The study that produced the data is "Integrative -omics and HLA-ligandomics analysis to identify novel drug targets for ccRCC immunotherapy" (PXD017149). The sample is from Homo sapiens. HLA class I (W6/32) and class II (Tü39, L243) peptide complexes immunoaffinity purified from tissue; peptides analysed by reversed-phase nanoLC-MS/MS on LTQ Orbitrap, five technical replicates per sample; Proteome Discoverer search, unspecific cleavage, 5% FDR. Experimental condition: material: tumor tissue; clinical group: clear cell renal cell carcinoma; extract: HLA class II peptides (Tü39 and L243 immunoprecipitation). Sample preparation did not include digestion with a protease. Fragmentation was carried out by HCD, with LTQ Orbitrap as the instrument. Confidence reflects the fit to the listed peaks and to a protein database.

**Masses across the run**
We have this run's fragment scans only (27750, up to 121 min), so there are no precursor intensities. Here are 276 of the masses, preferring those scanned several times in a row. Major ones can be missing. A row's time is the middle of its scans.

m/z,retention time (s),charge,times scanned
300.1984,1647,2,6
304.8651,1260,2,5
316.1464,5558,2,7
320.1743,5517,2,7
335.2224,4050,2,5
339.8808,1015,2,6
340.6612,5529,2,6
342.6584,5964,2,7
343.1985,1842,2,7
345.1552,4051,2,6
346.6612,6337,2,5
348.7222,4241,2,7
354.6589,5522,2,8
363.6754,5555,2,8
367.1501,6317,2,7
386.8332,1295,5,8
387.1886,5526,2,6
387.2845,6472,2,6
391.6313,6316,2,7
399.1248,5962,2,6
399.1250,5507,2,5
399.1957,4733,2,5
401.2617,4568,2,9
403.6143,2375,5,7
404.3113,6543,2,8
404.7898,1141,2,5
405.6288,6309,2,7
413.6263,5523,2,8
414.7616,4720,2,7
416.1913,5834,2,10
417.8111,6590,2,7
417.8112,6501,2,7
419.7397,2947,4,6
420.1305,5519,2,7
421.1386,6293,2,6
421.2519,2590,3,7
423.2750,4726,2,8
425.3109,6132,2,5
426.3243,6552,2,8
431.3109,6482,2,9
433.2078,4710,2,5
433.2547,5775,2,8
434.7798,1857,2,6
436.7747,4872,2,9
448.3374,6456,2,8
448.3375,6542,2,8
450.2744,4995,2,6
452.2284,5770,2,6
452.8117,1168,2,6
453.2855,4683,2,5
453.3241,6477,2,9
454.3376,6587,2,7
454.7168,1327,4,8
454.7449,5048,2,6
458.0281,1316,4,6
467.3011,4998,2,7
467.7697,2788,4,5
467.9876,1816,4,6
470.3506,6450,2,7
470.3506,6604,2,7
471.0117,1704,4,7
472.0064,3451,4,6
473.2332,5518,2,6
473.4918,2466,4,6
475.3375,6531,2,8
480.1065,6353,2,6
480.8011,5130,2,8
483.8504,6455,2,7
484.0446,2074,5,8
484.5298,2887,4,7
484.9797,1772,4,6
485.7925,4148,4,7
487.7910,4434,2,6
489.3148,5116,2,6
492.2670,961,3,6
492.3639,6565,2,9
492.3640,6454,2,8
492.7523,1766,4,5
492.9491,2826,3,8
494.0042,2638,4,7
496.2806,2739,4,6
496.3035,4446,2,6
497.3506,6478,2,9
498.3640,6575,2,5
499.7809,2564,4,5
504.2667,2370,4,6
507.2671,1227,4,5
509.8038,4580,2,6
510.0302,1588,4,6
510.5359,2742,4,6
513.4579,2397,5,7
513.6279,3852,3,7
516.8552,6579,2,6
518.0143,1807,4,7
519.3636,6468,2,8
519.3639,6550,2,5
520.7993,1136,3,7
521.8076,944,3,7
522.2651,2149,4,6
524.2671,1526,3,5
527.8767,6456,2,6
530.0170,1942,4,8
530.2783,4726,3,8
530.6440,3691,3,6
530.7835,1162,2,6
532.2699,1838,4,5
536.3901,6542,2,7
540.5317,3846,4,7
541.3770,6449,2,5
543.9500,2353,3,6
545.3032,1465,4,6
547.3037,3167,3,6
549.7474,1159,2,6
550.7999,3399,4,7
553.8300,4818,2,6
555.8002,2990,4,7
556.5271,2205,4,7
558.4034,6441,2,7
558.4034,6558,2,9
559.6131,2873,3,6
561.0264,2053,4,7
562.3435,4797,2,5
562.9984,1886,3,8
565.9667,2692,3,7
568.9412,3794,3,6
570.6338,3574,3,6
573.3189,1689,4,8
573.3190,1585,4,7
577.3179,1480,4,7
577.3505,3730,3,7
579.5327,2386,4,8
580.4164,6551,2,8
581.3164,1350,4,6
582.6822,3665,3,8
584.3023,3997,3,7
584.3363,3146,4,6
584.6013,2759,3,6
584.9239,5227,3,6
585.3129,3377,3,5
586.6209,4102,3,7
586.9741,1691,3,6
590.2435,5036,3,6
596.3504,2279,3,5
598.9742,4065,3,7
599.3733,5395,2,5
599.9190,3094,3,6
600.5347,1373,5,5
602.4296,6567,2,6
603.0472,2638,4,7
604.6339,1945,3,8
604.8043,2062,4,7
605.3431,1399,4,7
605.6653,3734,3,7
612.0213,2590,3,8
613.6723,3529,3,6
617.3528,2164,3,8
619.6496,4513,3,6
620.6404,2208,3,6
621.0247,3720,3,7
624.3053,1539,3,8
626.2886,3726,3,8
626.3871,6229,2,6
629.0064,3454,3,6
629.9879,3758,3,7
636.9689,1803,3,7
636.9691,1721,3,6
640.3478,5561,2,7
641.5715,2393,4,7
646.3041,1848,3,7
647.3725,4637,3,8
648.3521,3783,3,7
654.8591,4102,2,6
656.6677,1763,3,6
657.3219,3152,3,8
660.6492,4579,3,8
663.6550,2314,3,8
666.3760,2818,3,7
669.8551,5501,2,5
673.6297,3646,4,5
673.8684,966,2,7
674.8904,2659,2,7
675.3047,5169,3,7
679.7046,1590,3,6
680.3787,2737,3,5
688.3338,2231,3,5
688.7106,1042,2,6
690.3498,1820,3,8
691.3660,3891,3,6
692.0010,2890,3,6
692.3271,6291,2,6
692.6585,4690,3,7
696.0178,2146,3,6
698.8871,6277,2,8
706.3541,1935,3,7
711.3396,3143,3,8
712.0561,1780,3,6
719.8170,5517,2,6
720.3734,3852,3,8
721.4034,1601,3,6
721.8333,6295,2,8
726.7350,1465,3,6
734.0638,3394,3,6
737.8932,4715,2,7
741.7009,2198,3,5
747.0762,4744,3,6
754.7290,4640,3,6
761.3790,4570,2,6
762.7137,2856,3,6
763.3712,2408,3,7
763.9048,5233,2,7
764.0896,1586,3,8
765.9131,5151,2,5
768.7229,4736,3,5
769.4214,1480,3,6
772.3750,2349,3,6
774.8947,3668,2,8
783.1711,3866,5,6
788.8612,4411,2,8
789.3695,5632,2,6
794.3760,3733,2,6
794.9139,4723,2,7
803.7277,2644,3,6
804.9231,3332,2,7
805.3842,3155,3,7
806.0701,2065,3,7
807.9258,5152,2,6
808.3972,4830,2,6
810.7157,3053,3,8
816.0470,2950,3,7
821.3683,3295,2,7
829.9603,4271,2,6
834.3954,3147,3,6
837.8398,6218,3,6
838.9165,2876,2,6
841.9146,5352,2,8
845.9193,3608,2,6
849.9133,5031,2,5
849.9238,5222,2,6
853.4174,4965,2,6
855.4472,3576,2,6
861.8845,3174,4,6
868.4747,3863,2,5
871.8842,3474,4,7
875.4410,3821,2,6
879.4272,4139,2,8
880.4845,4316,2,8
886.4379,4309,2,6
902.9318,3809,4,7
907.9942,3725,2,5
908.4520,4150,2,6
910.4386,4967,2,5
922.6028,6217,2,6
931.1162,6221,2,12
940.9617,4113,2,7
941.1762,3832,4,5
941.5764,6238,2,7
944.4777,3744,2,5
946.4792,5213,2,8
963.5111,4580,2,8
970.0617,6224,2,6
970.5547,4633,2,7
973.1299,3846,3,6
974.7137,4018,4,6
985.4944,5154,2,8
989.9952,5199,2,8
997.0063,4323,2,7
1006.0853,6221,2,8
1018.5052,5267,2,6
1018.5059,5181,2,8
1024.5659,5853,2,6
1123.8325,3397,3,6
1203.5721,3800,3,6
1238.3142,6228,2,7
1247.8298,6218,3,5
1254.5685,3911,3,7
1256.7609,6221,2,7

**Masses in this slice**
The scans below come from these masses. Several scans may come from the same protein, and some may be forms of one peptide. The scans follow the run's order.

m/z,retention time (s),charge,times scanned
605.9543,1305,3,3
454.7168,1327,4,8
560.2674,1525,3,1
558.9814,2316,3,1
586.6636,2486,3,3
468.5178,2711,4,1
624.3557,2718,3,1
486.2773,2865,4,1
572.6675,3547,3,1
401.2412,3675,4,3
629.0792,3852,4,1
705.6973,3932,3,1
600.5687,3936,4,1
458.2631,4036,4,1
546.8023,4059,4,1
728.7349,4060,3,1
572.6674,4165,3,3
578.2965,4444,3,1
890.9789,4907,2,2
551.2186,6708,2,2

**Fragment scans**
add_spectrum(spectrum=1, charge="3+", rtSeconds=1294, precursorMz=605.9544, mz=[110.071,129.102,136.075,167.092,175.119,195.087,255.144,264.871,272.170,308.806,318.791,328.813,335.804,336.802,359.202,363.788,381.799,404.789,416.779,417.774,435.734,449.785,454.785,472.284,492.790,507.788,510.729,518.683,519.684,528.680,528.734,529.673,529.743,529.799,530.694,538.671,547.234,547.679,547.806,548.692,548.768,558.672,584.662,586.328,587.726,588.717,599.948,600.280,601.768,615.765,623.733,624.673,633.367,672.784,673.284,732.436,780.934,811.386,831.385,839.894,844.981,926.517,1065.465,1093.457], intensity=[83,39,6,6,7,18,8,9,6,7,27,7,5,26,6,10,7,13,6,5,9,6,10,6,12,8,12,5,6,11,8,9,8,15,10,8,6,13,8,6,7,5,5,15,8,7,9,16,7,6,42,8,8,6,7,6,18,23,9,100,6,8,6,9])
Labelled peaks: 175.119 is y(1), 272.170 is y(2), 359.202 is y(3), 472.284 is y(4), 586.328 is y(5), 811.386 is y(14)++, 839.894 is y(15)++, 195.087 is b(2), 1093.457 is b(10), 547.234 is b(10)++, 615.765 is b(11)++, 672.784 is b(12)++, 255.144 is y(2)-NH3, 831.385 is y(15)-NH3++, 167.092 is a(2), 1065.465 is a(10), 599.948 is p-H2O+++, 600.280 is p-NH3+++, 110.071 is H immonium, 136.075 is Y immonium, 673.284 is b(12)++ iso1
Best hit: HGGQYRCYGAHNLSPR
Est. probability: 0.99
Source protein: Leukocyte immunoglobulin-like receptor subfamily B member 5 (LILRB5, O75023)

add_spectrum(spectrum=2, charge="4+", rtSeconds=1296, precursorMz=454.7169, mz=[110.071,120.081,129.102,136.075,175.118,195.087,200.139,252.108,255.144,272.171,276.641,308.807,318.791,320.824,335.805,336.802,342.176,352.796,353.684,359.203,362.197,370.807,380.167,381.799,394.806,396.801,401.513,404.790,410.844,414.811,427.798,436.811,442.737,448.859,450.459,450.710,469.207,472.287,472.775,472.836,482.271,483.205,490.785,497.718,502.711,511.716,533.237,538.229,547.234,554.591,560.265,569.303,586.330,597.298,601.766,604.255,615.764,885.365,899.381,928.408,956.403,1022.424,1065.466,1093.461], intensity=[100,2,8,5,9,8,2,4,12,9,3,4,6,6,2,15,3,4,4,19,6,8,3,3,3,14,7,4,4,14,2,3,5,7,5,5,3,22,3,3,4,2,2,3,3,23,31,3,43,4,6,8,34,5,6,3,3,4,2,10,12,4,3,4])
The same neutral mass as scan 1, at another charge and at about the same time. Shared peaks include scan 1's b(10), b(10)++, b(11)++, y(1), y(2), y(3), y(4) and y(5).
Labelled peaks: 175.118 is y(1), 272.171 is y(2), 359.203 is y(3), 472.287 is y(4), 586.330 is y(5), 362.197 is y(6)++, 560.265 is y(15)+++, 195.087 is b(2), 252.108 is b(3), 380.167 is b(4), 483.205 is b(8)++, 1022.424 is b(9), 511.716 is b(9)++, 1093.461 is b(10), 547.234 is b(10)++, 615.764 is b(11)++, 410.844 is b(11)+++, 448.859 is b(12)+++, 255.144 is y(2)-NH3, 342.176 is y(3)-NH3, 569.303 is y(5)-NH3, 353.684 is y(6)-NH3++, 502.711 is b(9)-H2O++, 538.229 is b(10)-H2O++, 1065.466 is a(10), 450.459 is p-NH3++++, 110.071 is H immonium, 136.075 is Y immonium, 450.710 is p-NH3++++ iso1
Best hit: HGGQYRCYGAHNLSPR
Est. probability: 0.99
Source protein: Leukocyte immunoglobulin-like receptor subfamily B member 5 (LILRB5, O75023)

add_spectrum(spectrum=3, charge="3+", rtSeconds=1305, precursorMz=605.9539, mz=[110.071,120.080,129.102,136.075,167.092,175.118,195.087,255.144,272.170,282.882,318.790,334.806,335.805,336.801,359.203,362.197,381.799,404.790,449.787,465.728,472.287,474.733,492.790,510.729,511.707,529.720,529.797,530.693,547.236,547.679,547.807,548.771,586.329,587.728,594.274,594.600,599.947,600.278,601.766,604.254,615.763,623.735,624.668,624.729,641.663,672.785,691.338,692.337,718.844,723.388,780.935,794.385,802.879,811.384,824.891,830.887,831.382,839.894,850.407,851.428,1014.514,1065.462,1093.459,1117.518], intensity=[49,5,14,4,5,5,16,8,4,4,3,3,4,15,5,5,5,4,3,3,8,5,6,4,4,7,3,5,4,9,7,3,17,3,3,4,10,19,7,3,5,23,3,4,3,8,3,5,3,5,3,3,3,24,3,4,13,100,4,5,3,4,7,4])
The same neutral mass as scan 2, in a different charge state and at about the same time. The peaks in common include scan 2's b(10)++, b(11)++, y(1), y(2), y(3), y(4), y(5) and y(6)++.
Labelled peaks: 175.118 is y(1), 272.170 is y(2), 359.203 is y(3), 472.287 is y(4), 586.329 is y(5), 723.388 is y(6), 362.197 is y(6)++, 1014.514 is y(9), 1117.518 is y(10), 718.844 is y(12)++, 811.384 is y(14)++, 839.894 is y(15)++, 195.087 is b(2), 1093.459 is b(10), 547.236 is b(10)++, 615.763 is b(11)++, 672.785 is b(12)++, 255.144 is y(2)-NH3, 830.887 is y(15)-H2O++, 831.382 is y(15)-NH3++, 167.092 is a(2), 1065.462 is a(10), 599.947 is p-H2O+++, 600.278 is p-NH3+++, 110.071 is H immonium, 136.075 is Y immonium
Best hit: HGGQYRCYGAHNLSPR
Est. probability: 0.99
Source protein: Leukocyte immunoglobulin-like receptor subfamily B member 5 (LILRB5, O75023)

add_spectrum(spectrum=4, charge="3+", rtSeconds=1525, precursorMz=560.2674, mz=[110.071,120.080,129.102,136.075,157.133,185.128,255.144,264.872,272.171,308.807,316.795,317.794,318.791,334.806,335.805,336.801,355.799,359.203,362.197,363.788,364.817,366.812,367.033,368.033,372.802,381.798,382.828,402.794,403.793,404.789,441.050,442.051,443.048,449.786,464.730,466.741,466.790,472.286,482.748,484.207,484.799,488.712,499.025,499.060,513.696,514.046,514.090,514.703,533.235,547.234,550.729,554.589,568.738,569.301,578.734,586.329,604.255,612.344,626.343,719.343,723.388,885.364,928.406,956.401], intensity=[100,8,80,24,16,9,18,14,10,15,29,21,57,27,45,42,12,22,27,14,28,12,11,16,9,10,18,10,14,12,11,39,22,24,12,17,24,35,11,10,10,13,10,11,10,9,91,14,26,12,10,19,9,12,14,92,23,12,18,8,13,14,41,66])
Relative to scan 2, the neutral mass is about 137.06 Da lighter. The peaks in common include scan 2's y(2), y(3), y(4), y(5) and y(6)++. Moved by the same mass, divided by the ion's charge: scan 2's b(9) to 885.364 (b(8) here), b(10) to 956.401 (b(9) here), b(11)++ to 547.234 (b(10)++ here).
Labelled peaks: 272.171 is y(2), 359.203 is y(3), 472.286 is y(4), 586.329 is y(5), 723.388 is y(6), 362.197 is y(6)++, 885.364 is b(8), 956.401 is b(9), 547.234 is b(10)++, 604.255 is b(11)++, 255.144 is y(2)-NH3, 569.301 is y(5)-NH3, 928.406 is a(9), 554.589 is p-NH3+++, 110.071 is H immonium, 136.075 is Y immonium
Best hit: GGQYRCYGAHNLSPR
Est. probability: 0.90
Source protein: Leukocyte immunoglobulin-like receptor subfamily B member 5 (LILRB5, O75023)

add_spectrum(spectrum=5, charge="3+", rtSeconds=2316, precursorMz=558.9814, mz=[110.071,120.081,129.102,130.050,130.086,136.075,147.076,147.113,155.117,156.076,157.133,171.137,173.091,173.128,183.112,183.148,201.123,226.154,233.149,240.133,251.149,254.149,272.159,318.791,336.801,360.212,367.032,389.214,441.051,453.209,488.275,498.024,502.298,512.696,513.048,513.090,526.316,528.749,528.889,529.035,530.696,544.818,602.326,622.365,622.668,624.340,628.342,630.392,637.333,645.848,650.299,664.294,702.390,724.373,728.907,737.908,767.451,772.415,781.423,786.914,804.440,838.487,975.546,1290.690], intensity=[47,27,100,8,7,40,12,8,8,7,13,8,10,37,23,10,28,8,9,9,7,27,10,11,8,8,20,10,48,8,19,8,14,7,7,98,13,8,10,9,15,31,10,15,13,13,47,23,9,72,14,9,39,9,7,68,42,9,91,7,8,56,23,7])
Labelled peaks: 389.214 is y(3), 502.298 is y(4), 630.392 is y(5), 767.451 is y(6), 838.487 is y(7), 975.546 is y(8), 488.275 is y(8)++, 544.818 is y(9)++, 602.326 is y(10)++, 1290.690 is y(11), 645.848 is y(11)++, 702.390 is y(12)++, 737.908 is y(13)++, 781.423 is y(14)++, 201.123 is b(2), 272.159 is b(3), 637.333 is y(11)-NH3++, 728.907 is y(13)-H2O++, 772.415 is y(14)-H2O++, 183.112 is b(2)-H2O, 254.149 is b(3)-H2O, 173.128 is a(2), 251.149 is LH internal, 453.209 is SDLH internal, 110.071 is H immonium
Best hit: LSALSDLHAHKLRVD
Est. probability: 0.99
Source protein: Hemoglobin subunit alpha (HBA1, P69905) (or a close relative)

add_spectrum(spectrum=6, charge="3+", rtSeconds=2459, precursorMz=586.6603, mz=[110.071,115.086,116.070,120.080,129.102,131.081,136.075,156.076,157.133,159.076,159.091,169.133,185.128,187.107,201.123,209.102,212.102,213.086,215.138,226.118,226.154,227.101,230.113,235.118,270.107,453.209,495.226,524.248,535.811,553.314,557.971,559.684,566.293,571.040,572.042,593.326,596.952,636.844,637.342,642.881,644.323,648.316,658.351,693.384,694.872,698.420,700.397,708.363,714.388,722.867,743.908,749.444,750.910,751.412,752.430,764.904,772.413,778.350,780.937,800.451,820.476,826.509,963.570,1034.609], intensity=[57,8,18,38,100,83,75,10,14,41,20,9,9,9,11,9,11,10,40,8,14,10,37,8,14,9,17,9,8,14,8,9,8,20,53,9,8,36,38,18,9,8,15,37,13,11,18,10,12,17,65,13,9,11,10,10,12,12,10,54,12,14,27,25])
Labelled peaks: 215.138 is y(2), 698.420 is y(6), 826.509 is y(7), 963.570 is y(8), 1034.609 is y(9), 642.881 is y(11)++, 700.397 is y(12)++, 743.908 is y(13)++, 800.451 is y(14)++, 159.076 is b(2), 772.413 is b(14)++, 131.081 is a(2), 453.209 is SDLH internal, 110.071 is H immonium
Best hit: SALSDLHAHKLRVDPV
Est. probability: 0.99
Source protein: Hemoglobin subunit alpha (HBA1, P69905) (or a close relative)

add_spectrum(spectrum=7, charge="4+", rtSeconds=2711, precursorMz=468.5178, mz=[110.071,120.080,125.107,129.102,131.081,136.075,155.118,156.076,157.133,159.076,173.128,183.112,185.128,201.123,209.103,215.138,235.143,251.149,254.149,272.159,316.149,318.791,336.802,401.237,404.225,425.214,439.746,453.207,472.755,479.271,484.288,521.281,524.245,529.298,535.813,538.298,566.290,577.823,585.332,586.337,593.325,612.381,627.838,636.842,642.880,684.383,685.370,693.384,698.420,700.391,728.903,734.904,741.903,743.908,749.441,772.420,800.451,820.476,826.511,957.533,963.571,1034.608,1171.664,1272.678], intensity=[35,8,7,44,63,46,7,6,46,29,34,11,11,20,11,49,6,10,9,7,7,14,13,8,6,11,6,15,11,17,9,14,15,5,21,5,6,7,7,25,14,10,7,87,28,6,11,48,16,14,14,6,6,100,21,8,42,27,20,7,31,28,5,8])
Relative to scan 6, this peptide measures about 113.08 Da heavier. The peaks in common include scan 6's y(2), y(6), y(7), y(8), y(9), y(11)++, y(13)++ and y(14)++. Moved by the same mass: that scan's b(2) to 272.159 (b(3) here).
Labelled peaks: 215.138 is y(2), 585.332 is y(5), 698.420 is y(6), 826.511 is y(7), 963.571 is y(8), 1034.608 is y(9), 1171.664 is y(10), 586.337 is y(10)++, 642.880 is y(11)++, 743.908 is y(13)++, 800.451 is y(14)++, 201.123 is b(2), 272.159 is b(3), 700.391 is b(7), 577.823 is y(10)-NH3++, 734.904 is y(13)-H2O++, 183.112 is b(2)-H2O, 254.149 is b(3)-H2O, 173.128 is a(2), 316.149 is LSD internal, 453.207 is SDLH internal, 484.288 is LRVD internal, 110.071 is H immonium
Best hit: LSALSDLHAHKLRVDPV
Est. probability: 0.99
Source protein: Hemoglobin subunit alpha (HBA1, P69905) (or a close relative)

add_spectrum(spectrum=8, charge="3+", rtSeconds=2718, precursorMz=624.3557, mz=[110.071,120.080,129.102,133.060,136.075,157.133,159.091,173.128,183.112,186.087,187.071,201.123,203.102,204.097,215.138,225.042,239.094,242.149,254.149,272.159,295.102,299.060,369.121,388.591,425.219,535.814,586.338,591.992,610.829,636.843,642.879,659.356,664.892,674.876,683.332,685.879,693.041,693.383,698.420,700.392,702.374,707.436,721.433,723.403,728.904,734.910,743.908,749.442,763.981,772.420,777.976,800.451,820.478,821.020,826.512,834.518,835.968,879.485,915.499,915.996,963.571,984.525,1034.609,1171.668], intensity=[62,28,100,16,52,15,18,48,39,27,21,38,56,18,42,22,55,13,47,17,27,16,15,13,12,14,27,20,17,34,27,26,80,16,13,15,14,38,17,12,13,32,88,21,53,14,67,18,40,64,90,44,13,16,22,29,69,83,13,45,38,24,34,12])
Same neutral mass as scan 7, in a different charge state and at about the same time. Recurring here: that scan's y(7), y(8), y(9), y(10), y(10)++, y(11)++, y(13)++ and y(14)++.
Labelled peaks: 215.138 is y(2), 698.420 is y(6), 826.512 is y(7), 963.571 is y(8), 1034.609 is y(9), 1171.668 is y(10), 586.338 is y(10)++, 642.879 is y(11)++, 743.908 is y(13)++, 800.451 is y(14)++, 835.968 is y(15)++, 879.485 is y(16)++, 201.123 is b(2), 272.159 is b(3), 700.392 is b(7), 734.910 is y(13)-H2O++, 183.112 is b(2)-H2O, 254.149 is b(3)-H2O, 173.128 is a(2), 110.071 is H immonium
Best hit: LSALSDLHAHKLRVDPV
Est. probability: 0.99
Source protein: Hemoglobin subunit alpha (HBA1, P69905) (or a close relative)

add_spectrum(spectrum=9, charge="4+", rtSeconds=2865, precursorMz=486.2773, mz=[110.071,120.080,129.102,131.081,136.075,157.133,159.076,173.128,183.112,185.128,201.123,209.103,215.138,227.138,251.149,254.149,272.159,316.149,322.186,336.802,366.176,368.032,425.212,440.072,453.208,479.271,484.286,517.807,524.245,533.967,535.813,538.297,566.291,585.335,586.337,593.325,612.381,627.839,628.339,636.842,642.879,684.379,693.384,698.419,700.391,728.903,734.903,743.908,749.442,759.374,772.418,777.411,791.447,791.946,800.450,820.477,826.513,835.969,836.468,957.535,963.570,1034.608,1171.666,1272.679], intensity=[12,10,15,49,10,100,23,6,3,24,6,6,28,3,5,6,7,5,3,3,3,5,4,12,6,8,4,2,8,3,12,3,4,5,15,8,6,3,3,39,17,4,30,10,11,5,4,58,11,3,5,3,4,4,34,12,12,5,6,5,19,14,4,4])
Relative to scan 8, this peptide measures about 71.03 Da heavier. The peaks in common include scan 8's y(8), y(9), y(10), y(10)++, y(11)++, y(13)++, y(14)++ and y(15)++. Shifted by that mass: that scan's b(2) to 272.159 (b(3) here).
Labelled peaks: 215.138 is y(2), 585.335 is y(5), 698.419 is y(6), 826.513 is y(7), 963.570 is y(8), 1034.608 is y(9), 517.807 is y(9)++, 1171.666 is y(10), 586.337 is y(10)++, 642.879 is y(11)++, 700.391 is y(12)++, 743.908 is y(13)++, 800.450 is y(14)++, 533.967 is y(14)+++, 835.969 is y(15)++, 185.128 is b(2), 272.159 is b(3), 734.903 is y(13)-H2O++, 791.447 is y(14)-H2O++, 254.149 is b(3)-H2O, 157.133 is a(2), 131.081 is SA-CO internal, 159.076 is SA internal, 173.128 is LS-CO internal, 183.112 is LS-H2O internal, 201.123 is LS internal, 209.103 is HA internal, 251.149 is LH internal, 316.149 is LSD internal, 322.186 is LHA internal, 366.176 is DLH internal, 453.208 is SDLH internal, 484.286 is LRVD internal, 110.071 is H immonium, 791.946 is y(14)-H2O++ iso1, 836.468 is y(15)++ iso1
Best hit: ALSALSDLHAHKLRVDPV
Est. probability: 0.99
Source protein: Hemoglobin subunit alpha (HBA1, P69905) (or a close relative)

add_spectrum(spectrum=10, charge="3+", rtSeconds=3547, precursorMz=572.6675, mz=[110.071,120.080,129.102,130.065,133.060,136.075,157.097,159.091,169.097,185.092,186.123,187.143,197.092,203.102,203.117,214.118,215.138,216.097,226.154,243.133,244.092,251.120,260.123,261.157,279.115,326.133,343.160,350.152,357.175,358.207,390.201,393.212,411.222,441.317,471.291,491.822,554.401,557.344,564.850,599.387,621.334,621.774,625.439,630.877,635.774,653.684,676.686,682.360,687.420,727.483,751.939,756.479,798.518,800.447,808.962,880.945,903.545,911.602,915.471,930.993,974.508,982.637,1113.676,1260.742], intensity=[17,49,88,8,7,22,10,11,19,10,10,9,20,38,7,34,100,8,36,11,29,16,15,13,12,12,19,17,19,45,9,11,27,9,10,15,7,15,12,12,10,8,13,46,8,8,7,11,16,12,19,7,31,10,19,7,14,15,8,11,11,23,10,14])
Labelled peaks: 133.060 is y(1), 261.157 is y(2), 358.207 is y(3), 471.291 is y(4), 599.387 is y(5), 727.483 is y(6), 798.518 is y(7), 911.602 is y(8), 982.637 is y(9), 491.822 is y(9)++, 1113.676 is y(10), 557.344 is y(10)++, 1260.742 is y(11), 630.877 is y(11)++, 687.420 is y(12)++, 751.939 is y(13)++, 808.962 is y(14)++, 214.118 is b(2), 343.160 is b(3), 800.447 is y(14)-NH3++, 197.092 is b(2)-NH3, 326.133 is b(3)-NH3, 186.123 is a(2), 215.138 is EI-CO internal, 216.097 is NE-CO internal, 226.154 is PK internal, 243.133 is EI internal, 244.092 is NE internal, 251.120 is FM-CO internal, 279.115 is FM internal, 350.152 is FMA internal, 357.175 is NEI internal, 390.201 is EIF internal, 441.317 is IAKK internal, 120.080 is F immonium
Best hit: VNEIFMAIAKKLPKN
Est. probability: 0.99
Source protein: Ras-related protein Rab-5C (RAB5C, P51148) (or a close relative)

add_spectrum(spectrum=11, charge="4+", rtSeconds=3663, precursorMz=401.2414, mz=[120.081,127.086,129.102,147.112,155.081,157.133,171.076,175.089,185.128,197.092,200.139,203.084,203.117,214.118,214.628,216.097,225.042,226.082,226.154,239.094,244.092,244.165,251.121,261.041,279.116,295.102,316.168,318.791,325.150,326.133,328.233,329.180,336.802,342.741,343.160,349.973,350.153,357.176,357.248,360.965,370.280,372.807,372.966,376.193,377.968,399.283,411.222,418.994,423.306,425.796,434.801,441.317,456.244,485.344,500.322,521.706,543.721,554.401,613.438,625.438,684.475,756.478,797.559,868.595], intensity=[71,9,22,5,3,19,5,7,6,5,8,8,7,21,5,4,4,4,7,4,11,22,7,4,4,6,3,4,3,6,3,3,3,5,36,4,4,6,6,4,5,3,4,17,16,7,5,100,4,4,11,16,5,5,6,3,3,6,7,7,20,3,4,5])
Compared with scan 10, this peptide measures about 114.04 Da lighter. Recurring here: scan 10's b(2) and b(3). Moved by the same mass: that scan's y(2) to 147.112 (y(1) here), y(3) to 244.165 (y(2) here), y(4) to 357.248 (y(3) here), y(5) to 485.344 (y(4) here), y(6) to 613.438 (y(5) here).
Labelled peaks: 147.112 is y(1), 244.165 is y(2), 357.248 is y(3), 485.344 is y(4), 613.438 is y(5), 684.475 is y(6), 342.741 is y(6)++, 797.559 is y(7), 399.283 is y(7)++, 868.595 is y(8), 434.801 is y(8)++, 500.322 is y(9)++, 214.118 is b(2), 343.160 is b(3), 456.244 is b(4), 129.102 is y(1)-H2O, 226.154 is y(2)-H2O, 197.092 is b(2)-NH3, 325.150 is b(3)-H2O, 326.133 is b(3)-NH3, 316.168 is MAI internal, 328.233 is AKK internal, 350.153 is FMA internal, 357.176 is NEI internal, 370.280 is KKL internal, 441.317 is IAKK internal, 120.081 is F immonium
Best hit: VNEIFMAIAKKLPK
Est. probability: 0.99
Source protein: Ras-related protein Rab-5C (RAB5C, P51148) (or a close relative)

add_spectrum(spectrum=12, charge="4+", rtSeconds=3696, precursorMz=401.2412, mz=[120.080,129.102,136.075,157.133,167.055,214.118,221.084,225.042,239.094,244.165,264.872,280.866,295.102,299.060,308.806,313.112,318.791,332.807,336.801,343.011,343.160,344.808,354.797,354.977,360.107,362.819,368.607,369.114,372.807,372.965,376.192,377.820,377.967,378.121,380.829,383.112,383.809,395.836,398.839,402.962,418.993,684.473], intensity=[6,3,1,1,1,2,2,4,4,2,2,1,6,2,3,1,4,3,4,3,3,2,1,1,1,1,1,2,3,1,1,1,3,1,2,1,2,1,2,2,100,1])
The same precursor as scan 11. The peaks in common include scan 11's b(2), b(3), y(2) and y(6).
Labelled peaks: 244.165 is y(2), 684.473 is y(6), 214.118 is b(2), 343.160 is b(3), 129.102 is y(1)-H2O, 120.080 is F immonium
Best hit: VNEIFMAIAKKLPK
Est. probability: 0.90
Source protein: Ras-related protein Rab-5C (RAB5C, P51148) (or a close relative)

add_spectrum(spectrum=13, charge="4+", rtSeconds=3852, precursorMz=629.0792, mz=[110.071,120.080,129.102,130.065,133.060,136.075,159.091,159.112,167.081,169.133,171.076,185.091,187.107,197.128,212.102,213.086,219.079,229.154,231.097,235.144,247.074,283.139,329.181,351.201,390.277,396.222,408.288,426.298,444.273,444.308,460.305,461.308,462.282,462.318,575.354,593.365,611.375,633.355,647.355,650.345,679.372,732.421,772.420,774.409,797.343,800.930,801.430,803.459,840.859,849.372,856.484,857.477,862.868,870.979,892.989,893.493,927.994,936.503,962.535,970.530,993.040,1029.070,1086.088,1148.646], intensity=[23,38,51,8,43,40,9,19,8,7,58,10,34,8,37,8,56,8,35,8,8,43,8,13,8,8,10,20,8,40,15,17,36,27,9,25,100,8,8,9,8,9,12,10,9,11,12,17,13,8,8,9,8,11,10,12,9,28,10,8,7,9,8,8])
Labelled peaks: 133.060 is y(1), 329.181 is y(3), 1148.646 is y(10), 800.930 is y(14)++, 857.477 is y(15)++, 892.989 is y(16)++, 936.503 is y(17)++, 993.040 is y(18)++, 247.074 is b(2), 927.994 is y(17)-NH3++, 219.079 is a(2), 110.071 is H immonium, 801.430 is y(14)++ iso1, 893.493 is y(16)++ iso1
Best hit: DMPNALSALSDLHAHKLRVDPVN
Est. probability: 0.90
Source protein: Hemoglobin subunit alpha (HBA1, P69905) (or a close relative)

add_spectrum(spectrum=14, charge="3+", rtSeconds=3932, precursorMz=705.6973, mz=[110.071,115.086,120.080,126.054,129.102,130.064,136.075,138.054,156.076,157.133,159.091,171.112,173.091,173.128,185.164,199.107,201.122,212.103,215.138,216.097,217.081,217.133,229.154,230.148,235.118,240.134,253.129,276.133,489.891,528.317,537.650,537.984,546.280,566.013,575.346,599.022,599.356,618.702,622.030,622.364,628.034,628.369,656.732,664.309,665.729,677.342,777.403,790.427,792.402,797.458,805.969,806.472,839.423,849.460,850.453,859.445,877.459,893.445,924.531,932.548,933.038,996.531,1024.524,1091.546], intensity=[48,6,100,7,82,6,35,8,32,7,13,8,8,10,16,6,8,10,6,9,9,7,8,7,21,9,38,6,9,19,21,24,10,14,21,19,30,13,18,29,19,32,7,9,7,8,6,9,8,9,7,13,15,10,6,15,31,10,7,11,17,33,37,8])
Labelled peaks: 156.076 is y(1), 253.129 is y(2), 664.309 is y(5), 792.402 is y(6), 893.445 is y(7), 1091.546 is y(9), 546.280 is y(9)++, 677.342 is b(5), 790.427 is b(6), 877.459 is b(7), 1024.524 is b(8), 235.118 is y(2)-H2O, 859.445 is b(7)-H2O, 215.138 is a(2), 849.460 is a(7), 996.531 is a(8), 110.071 is H immonium, 120.080 is F immonium, 136.075 is Y immonium
Best hit: LERMFLSFPTTKTYFPH
Est. probability: 0.99
Source protein: Hemoglobin subunit alpha (HBA1, P69905) (or a close relative)

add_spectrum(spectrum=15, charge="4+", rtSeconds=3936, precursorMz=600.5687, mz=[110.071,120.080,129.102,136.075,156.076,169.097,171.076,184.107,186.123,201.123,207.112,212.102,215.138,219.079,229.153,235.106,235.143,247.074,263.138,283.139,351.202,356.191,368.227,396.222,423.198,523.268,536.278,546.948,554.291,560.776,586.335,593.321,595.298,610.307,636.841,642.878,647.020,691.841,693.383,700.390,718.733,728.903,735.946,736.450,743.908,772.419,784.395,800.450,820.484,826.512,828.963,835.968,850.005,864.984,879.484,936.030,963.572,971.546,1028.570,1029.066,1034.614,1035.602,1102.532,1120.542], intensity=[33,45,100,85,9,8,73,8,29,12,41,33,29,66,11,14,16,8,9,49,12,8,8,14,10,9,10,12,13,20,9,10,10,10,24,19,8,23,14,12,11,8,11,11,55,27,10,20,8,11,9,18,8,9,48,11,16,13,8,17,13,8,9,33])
Compared with scan 13, this peptide measures about 114.04 Da lighter. The peaks in common include scan 13's b(2). Shifted by that mass, divided by the ion's charge: scan 13's y(3) to 215.138 (y(2) here), y(10) to 1034.614 (y(9) here), y(14)++ to 743.908 (y(13)++ here), y(15)++ to 800.450 (y(14)++ here), y(16)++ to 835.968 (y(15)++ here).
Labelled peaks: 215.138 is y(2), 826.512 is y(7), 963.572 is y(8), 1034.614 is y(9), 586.335 is y(10)++, 642.878 is y(11)++, 700.390 is y(12)++, 743.908 is y(13)++, 800.450 is y(14)++, 835.968 is y(15)++, 879.484 is y(16)++, 936.030 is y(17)++, 971.546 is y(18)++, 1028.570 is y(19)++, 247.074 is b(2), 219.079 is a(2), 283.139 is PNA internal, 396.222 is PNAL internal, 554.291 is PNALSA internal, 110.071 is H immonium, 1029.066 is y(19)++ iso1
Best hit: DMPNALSALSDLHAHKLRVDPV
Est. probability: 0.99
Source protein: Hemoglobin subunit alpha (HBA1, P69905) (or a close relative)

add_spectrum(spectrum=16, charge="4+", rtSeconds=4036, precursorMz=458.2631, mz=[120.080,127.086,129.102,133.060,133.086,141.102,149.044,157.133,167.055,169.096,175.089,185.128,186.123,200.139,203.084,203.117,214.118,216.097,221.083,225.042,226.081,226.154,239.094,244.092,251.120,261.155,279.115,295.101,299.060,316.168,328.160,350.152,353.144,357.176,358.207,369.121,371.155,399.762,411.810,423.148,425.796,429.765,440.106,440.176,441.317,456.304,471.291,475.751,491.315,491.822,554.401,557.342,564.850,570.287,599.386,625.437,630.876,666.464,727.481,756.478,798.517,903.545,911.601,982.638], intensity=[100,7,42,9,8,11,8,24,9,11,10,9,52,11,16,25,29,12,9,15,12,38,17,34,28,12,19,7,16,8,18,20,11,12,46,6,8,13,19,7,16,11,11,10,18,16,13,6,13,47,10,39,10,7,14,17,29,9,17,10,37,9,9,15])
Compared with scan 10, the neutral mass is about 114.04 Da heavier. The peaks in common include scan 10's y(5), y(6), y(7), y(8), y(9), y(9)++, y(10)++ and y(11)++. Moved by the same mass: scan 10's b(2) to 328.160 (b(3) here).
Labelled peaks: 133.060 is y(1), 261.155 is y(2), 358.207 is y(3), 471.291 is y(4), 599.386 is y(5), 727.481 is y(6), 798.517 is y(7), 399.762 is y(7)++, 911.601 is y(8), 456.304 is y(8)++, 982.638 is y(9), 491.822 is y(9)++, 557.342 is y(10)++, 630.876 is y(11)++, 214.118 is b(2), 328.160 is b(3), 570.287 is b(5), 440.176 is b(4)-NH3, 186.123 is a(2), 157.133 is AI-CO internal, 175.089 is MA-CO internal, 185.128 is AI internal, 200.139 is AK internal, 203.084 is MA internal, 216.097 is NE-CO internal, 226.081 is NE-H2O internal, 226.154 is PK internal, 244.092 is NE internal, 251.120 is FM-CO internal, 279.115 is FM internal, 316.168 is MAI internal, 350.152 is FMA internal, 357.176 is NEI internal, 441.317 is IAKK internal, 120.080 is F immonium
Best hit: NVNEIFMAIAKKLPKN
Est. probability: 0.99
Source protein: Ras-related protein Rab-5C (RAB5C, P51148) (or a close relative)

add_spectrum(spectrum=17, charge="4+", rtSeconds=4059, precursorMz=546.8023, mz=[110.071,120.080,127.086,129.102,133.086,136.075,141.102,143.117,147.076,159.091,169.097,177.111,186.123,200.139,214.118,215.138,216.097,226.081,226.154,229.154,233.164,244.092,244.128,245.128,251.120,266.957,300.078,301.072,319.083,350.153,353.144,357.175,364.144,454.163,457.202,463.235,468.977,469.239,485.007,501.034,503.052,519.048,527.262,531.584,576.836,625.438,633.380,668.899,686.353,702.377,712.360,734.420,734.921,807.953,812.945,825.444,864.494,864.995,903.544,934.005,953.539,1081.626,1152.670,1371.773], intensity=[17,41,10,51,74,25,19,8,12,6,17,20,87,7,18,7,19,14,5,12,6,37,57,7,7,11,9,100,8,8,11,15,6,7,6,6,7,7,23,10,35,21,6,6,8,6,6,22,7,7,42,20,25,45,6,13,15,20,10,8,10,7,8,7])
Compared with scan 16, this peptide measures about 354.16 Da heavier. Recurring here: that scan's b(2). Moved by the same mass: that scan's y(3) to 712.360 (y(6) here), y(4) to 825.444 (y(7) here), y(5) to 953.539 (y(8) here), y(6) to 1081.626 (y(9) here), y(7) to 1152.670 (y(10) here).
Labelled peaks: 147.076 is y(1), 244.128 is y(2), 712.360 is y(6), 825.444 is y(7), 953.539 is y(8), 1081.626 is y(9), 1152.670 is y(10), 576.836 is y(10)++, 633.380 is y(11)++, 668.899 is y(12)++, 734.420 is y(13)++, 807.953 is y(14)++, 864.494 is y(15)++, 214.118 is b(2), 457.202 is b(4), 186.123 is a(2), 350.153 is FMA internal, 357.175 is NEI internal, 463.235 is IFMA internal, 469.239 is PKNE internal, 120.080 is F immonium, 734.921 is y(13)++ iso1, 864.995 is y(15)++ iso1
Best hit: NVNEIFMAIAKKLPKNEPQ
Est. probability: 0.99
Source protein: Ras-related protein Rab-5C (RAB5C, P51148) (or a close relative)

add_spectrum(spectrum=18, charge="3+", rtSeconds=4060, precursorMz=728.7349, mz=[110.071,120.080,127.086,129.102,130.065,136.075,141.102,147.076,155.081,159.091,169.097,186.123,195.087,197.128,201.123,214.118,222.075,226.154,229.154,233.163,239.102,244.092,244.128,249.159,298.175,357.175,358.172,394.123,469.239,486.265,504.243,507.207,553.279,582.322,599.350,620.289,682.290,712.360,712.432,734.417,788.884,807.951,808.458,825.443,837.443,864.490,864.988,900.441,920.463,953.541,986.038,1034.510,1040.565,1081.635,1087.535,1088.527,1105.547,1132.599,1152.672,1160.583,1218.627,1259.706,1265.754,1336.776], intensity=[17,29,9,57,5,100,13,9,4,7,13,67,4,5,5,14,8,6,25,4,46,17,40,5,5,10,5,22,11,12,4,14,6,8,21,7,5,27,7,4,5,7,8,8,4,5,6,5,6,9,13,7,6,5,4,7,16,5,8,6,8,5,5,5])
The same neutral mass as scan 17, in a different charge state and at about the same time. The peaks in common include that scan's y(6), y(7), y(8), y(9), y(10), y(13)++, y(14)++ and y(15)++.
Labelled peaks: 147.076 is y(1), 244.128 is y(2), 712.360 is y(6), 825.443 is y(7), 953.541 is y(8), 1081.635 is y(9), 1152.672 is y(10), 1265.754 is y(11), 1336.776 is y(12), 734.417 is y(13)++, 807.951 is y(14)++, 864.490 is y(15)++, 986.038 is y(17)++, 214.118 is b(2), 186.123 is a(2), 357.175 is NEI internal, 469.239 is PKNE internal, 504.243 is NEIF internal, 120.080 is F immonium, 808.458 is y(14)++ iso1, 864.988 is y(15)++ iso1
Best hit: NVNEIFMAIAKKLPKNEPQ
Est. probability: 0.99
Source protein: Ras-related protein Rab-5C (RAB5C, P51148) (or a close relative)
Probably mixed in: DDYLLKTANAIYG, charge 2, m/z 728.87; its peaks: 239.102 is y(2), 394.123 is b(3), 507.207 is b(4), 620.289 is b(5), 837.443 is y(8), 920.463 is b(8), 1034.510 is b(9), 1105.547 is b(10), 1218.627 is b(11)

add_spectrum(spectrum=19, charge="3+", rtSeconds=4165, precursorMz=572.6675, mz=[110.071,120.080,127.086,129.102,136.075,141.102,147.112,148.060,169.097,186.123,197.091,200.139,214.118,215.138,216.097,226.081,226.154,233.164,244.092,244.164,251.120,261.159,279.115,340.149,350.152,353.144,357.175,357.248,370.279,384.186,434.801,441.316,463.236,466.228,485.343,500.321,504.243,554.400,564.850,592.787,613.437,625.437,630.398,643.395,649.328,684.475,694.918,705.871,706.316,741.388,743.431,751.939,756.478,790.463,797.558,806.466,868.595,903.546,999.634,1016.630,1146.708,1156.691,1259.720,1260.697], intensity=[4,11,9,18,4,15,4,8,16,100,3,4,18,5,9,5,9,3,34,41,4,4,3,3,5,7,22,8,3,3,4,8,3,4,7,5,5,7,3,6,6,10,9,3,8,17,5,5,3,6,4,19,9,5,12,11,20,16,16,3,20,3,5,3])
Compared with scan 16, this peptide measures about 114.04 Da lighter. The peaks in common include that scan's b(2). Shifted by that mass: scan 16's y(2) to 147.112 (y(1) here), y(3) to 244.164 (y(2) here), y(4) to 357.248 (y(3) here), y(5) to 485.343 (y(4) here), y(6) to 613.437 (y(5) here).
Labelled peaks: 147.112 is y(1), 244.164 is y(2), 357.248 is y(3), 485.343 is y(4), 613.437 is y(5), 684.475 is y(6), 797.558 is y(7), 868.595 is y(8), 434.801 is y(8)++, 999.634 is y(9), 500.321 is y(9)++, 1146.708 is y(10), 630.398 is y(11)++, 694.918 is y(12)++, 751.939 is y(13)++, 214.118 is b(2), 129.102 is y(1)-H2O, 226.154 is y(2)-H2O, 743.431 is y(13)-NH3++, 197.091 is b(2)-NH3, 186.123 is a(2), 200.139 is AK internal, 216.097 is NE-CO internal, 226.081 is NE-H2O internal, 233.164 is IF-CO internal, 244.092 is NE internal, 251.120 is FM-CO internal, 261.159 is IF internal, 279.115 is FM internal, 350.152 is FMA internal, 357.175 is NEI internal, 370.279 is KKL internal, 441.316 is IAKK internal, 463.236 is IFMA internal, 504.243 is NEIF internal, 120.080 is F immonium
Best hit: NVNEIFMAIAKKLPK
Est. probability: 0.99
Source protein: Ras-related protein Rab-5C (RAB5C, P51148) (or a close relative)

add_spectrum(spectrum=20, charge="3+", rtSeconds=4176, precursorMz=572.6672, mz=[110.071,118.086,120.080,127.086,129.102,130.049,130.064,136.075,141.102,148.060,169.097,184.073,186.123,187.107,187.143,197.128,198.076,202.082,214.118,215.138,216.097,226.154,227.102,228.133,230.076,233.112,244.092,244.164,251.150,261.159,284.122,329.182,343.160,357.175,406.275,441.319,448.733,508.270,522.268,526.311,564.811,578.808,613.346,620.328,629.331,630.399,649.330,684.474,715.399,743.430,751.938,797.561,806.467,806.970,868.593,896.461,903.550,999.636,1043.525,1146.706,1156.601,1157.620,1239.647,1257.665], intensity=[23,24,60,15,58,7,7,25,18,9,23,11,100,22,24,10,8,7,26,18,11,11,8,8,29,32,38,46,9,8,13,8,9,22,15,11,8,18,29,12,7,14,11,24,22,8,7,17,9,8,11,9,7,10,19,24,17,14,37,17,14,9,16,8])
The same precursor as scan 19 and at about the same time. Shared peaks include that scan's y(2), y(6), y(7), y(8), y(9), y(10), y(11)++ and y(13)++.
Labelled peaks: 244.164 is y(2), 684.474 is y(6), 797.561 is y(7), 868.593 is y(8), 999.636 is y(9), 1146.706 is y(10), 630.399 is y(11)++, 751.938 is y(13)++, 214.118 is b(2), 129.102 is y(1)-H2O, 226.154 is y(2)-H2O, 743.430 is y(13)-NH3++, 186.123 is a(2), 343.160 is VNE internal, 357.175 is NEI internal, 441.319 is IAKK internal, 120.080 is F immonium
Best hit: NVNEIFMAIAKKLPK
Est. probability: 0.99
Source protein: Ras-related protein Rab-5C (RAB5C, P51148) (or a close relative)
Probably mixed in: KFHISPEGFLTINDV, charge 3, m/z 572.97; its peaks: 118.086 is y(1), 233.112 is y(2), 526.311 is b(4), 613.346 is b(5), 896.461 is b(8), 1043.525 is b(9), 1257.665 is b(11)

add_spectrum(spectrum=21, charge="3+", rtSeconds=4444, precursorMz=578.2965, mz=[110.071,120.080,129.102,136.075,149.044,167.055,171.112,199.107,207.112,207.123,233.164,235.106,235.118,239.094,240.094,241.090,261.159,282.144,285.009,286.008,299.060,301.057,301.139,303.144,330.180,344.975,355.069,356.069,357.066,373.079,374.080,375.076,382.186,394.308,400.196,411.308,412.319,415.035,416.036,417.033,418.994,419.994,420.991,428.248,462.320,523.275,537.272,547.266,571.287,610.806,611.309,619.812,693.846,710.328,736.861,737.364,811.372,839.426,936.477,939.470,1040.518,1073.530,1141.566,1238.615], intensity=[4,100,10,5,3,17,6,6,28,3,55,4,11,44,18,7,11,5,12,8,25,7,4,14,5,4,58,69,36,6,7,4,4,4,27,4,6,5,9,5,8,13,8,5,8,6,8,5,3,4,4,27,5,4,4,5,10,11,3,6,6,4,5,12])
Labelled peaks: 303.144 is y(2), 400.196 is y(3), 547.266 is y(4), 710.328 is y(5), 811.372 is y(6), 939.470 is y(7), 1040.518 is y(8), 1141.566 is y(9), 571.287 is y(9)++, 1238.615 is y(10), 619.812 is y(10)++, 736.861 is y(12)++, 261.159 is b(2), 382.186 is y(3)-H2O, 610.806 is y(10)-H2O++, 330.180 is b(3)-H2O, 233.164 is a(2), 428.248 is PTTK internal, 110.071 is H immonium, 120.080 is F immonium, 136.075 is Y immonium, 611.309 is y(10)-H2O++ iso1, 737.364 is y(12)++ iso1
Best hit: FLSFPTTKTYFPHF
Est. probability: 0.99
Source protein: Hemoglobin subunit alpha (HBA1, P69905) (or a close relative)

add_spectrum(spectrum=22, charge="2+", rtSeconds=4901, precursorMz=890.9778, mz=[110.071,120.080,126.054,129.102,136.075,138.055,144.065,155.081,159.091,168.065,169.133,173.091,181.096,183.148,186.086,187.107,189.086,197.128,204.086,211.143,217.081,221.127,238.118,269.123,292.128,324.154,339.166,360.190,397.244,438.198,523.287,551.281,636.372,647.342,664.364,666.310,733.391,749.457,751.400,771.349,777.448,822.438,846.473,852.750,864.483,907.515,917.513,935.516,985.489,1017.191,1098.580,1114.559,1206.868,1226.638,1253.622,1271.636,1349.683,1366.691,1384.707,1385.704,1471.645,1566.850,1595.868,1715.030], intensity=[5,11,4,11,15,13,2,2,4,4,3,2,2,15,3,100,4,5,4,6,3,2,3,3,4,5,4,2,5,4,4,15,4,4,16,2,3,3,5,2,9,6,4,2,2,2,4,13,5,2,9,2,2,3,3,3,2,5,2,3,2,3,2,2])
Labelled peaks: 187.107 is y(2), 397.244 is y(4), 211.143 is b(2), 551.281 is b(5), 664.364 is b(6), 777.448 is b(7), 864.483 is b(8), 935.516 is b(9), 1098.580 is b(10), 1226.638 is b(11), 1384.707 is b(13), 647.342 is b(6)-NH3, 846.473 is b(8)-H2O, 917.513 is b(9)-H2O, 1366.691 is b(13)-H2O, 183.148 is a(2), 523.287 is a(5), 636.372 is a(6), 749.457 is a(7), 186.086 is QG internal, 292.128 is YQ internal, 324.154 is PPE internal, 438.198 is PPEN internal, 136.075 is Y immonium, 1385.704 is b(13) iso1
Best hit: LPPENILSAYQGTPLPA
Est. probability: 0.99
Source protein: Serum amyloid P-component (APCS, P02743)

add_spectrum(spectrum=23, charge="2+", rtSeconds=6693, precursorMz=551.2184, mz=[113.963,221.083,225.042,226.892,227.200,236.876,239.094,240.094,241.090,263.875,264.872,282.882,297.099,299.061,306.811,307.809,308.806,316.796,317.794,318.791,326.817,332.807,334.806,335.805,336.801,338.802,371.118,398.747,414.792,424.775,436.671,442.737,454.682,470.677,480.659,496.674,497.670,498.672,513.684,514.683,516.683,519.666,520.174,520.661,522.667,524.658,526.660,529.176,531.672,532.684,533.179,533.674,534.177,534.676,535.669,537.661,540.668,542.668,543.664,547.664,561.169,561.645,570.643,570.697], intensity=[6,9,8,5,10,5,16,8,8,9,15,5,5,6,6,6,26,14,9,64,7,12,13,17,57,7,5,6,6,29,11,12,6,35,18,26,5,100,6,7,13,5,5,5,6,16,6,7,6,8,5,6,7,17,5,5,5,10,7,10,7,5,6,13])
Labelled peaks: -
Best hit: no confident match

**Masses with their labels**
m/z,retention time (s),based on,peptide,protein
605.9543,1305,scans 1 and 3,HGGQYRCYGAHNLSPR,LILRB5
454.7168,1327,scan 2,HGGQYRCYGAHNLSPR,LILRB5
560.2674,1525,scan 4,GGQYRCYGAHNLSPR,LILRB5
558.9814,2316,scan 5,LSALSDLHAHKLRVD,HBA1 (or a close relative)
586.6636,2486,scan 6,SALSDLHAHKLRVDPV,HBA1 (or a close relative)
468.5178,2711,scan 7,LSALSDLHAHKLRVDPV,HBA1 (or a close relative)
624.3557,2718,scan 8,LSALSDLHAHKLRVDPV,HBA1 (or a close relative)
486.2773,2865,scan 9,ALSALSDLHAHKLRVDPV,HBA1 (or a close relative)
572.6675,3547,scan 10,VNEIFMAIAKKLPKN,RAB5C (or a close relative)
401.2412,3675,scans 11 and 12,VNEIFMAIAKKLPK,RAB5C (or a close relative)
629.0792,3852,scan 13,DMPNALSALSDLHAHKLRVDPVN,HBA1 (or a close relative)
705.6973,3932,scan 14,LERMFLSFPTTKTYFPH,HBA1 (or a close relative)
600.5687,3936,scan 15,DMPNALSALSDLHAHKLRVDPV,HBA1 (or a close relative)
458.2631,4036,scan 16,NVNEIFMAIAKKLPKN,RAB5C (or a close relative)
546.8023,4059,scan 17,NVNEIFMAIAKKLPKNEPQ,RAB5C (or a close relative)
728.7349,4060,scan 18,NVNEIFMAIAKKLPKNEPQ,RAB5C (or a close relative)
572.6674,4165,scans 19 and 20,NVNEIFMAIAKKLPK,RAB5C (or a close relative)
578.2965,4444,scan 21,FLSFPTTKTYFPHF,HBA1 (or a close relative)
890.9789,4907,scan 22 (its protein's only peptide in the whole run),LPPENILSAYQGTPLPA,APCS (rests on one peptide)
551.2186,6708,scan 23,unknown,-

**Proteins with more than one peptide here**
- Scans 1, 2, 3 and 4: 2 peptides of Leukocyte immunoglobulin-like receptor subfamily B member 5 (LILRB5, O75023). These scans cover residues 289-304 of its 590 residues.
- Scans 5, 6, 7, 8, 9, 13, 14, 15 and 21: 8 peptides of Hemoglobin subunit alpha (HBA1, P69905). These scans cover residues 30-47 and 76-98 of its 142 residues.
- Scans 10, 11, 12, 16, 17, 18, 19 and 20: 5 peptides of Ras-related protein Rab-5C (RAB5C, P51148). These scans cover residues 170-188 of its 216 residues. Each could also come from a close relative.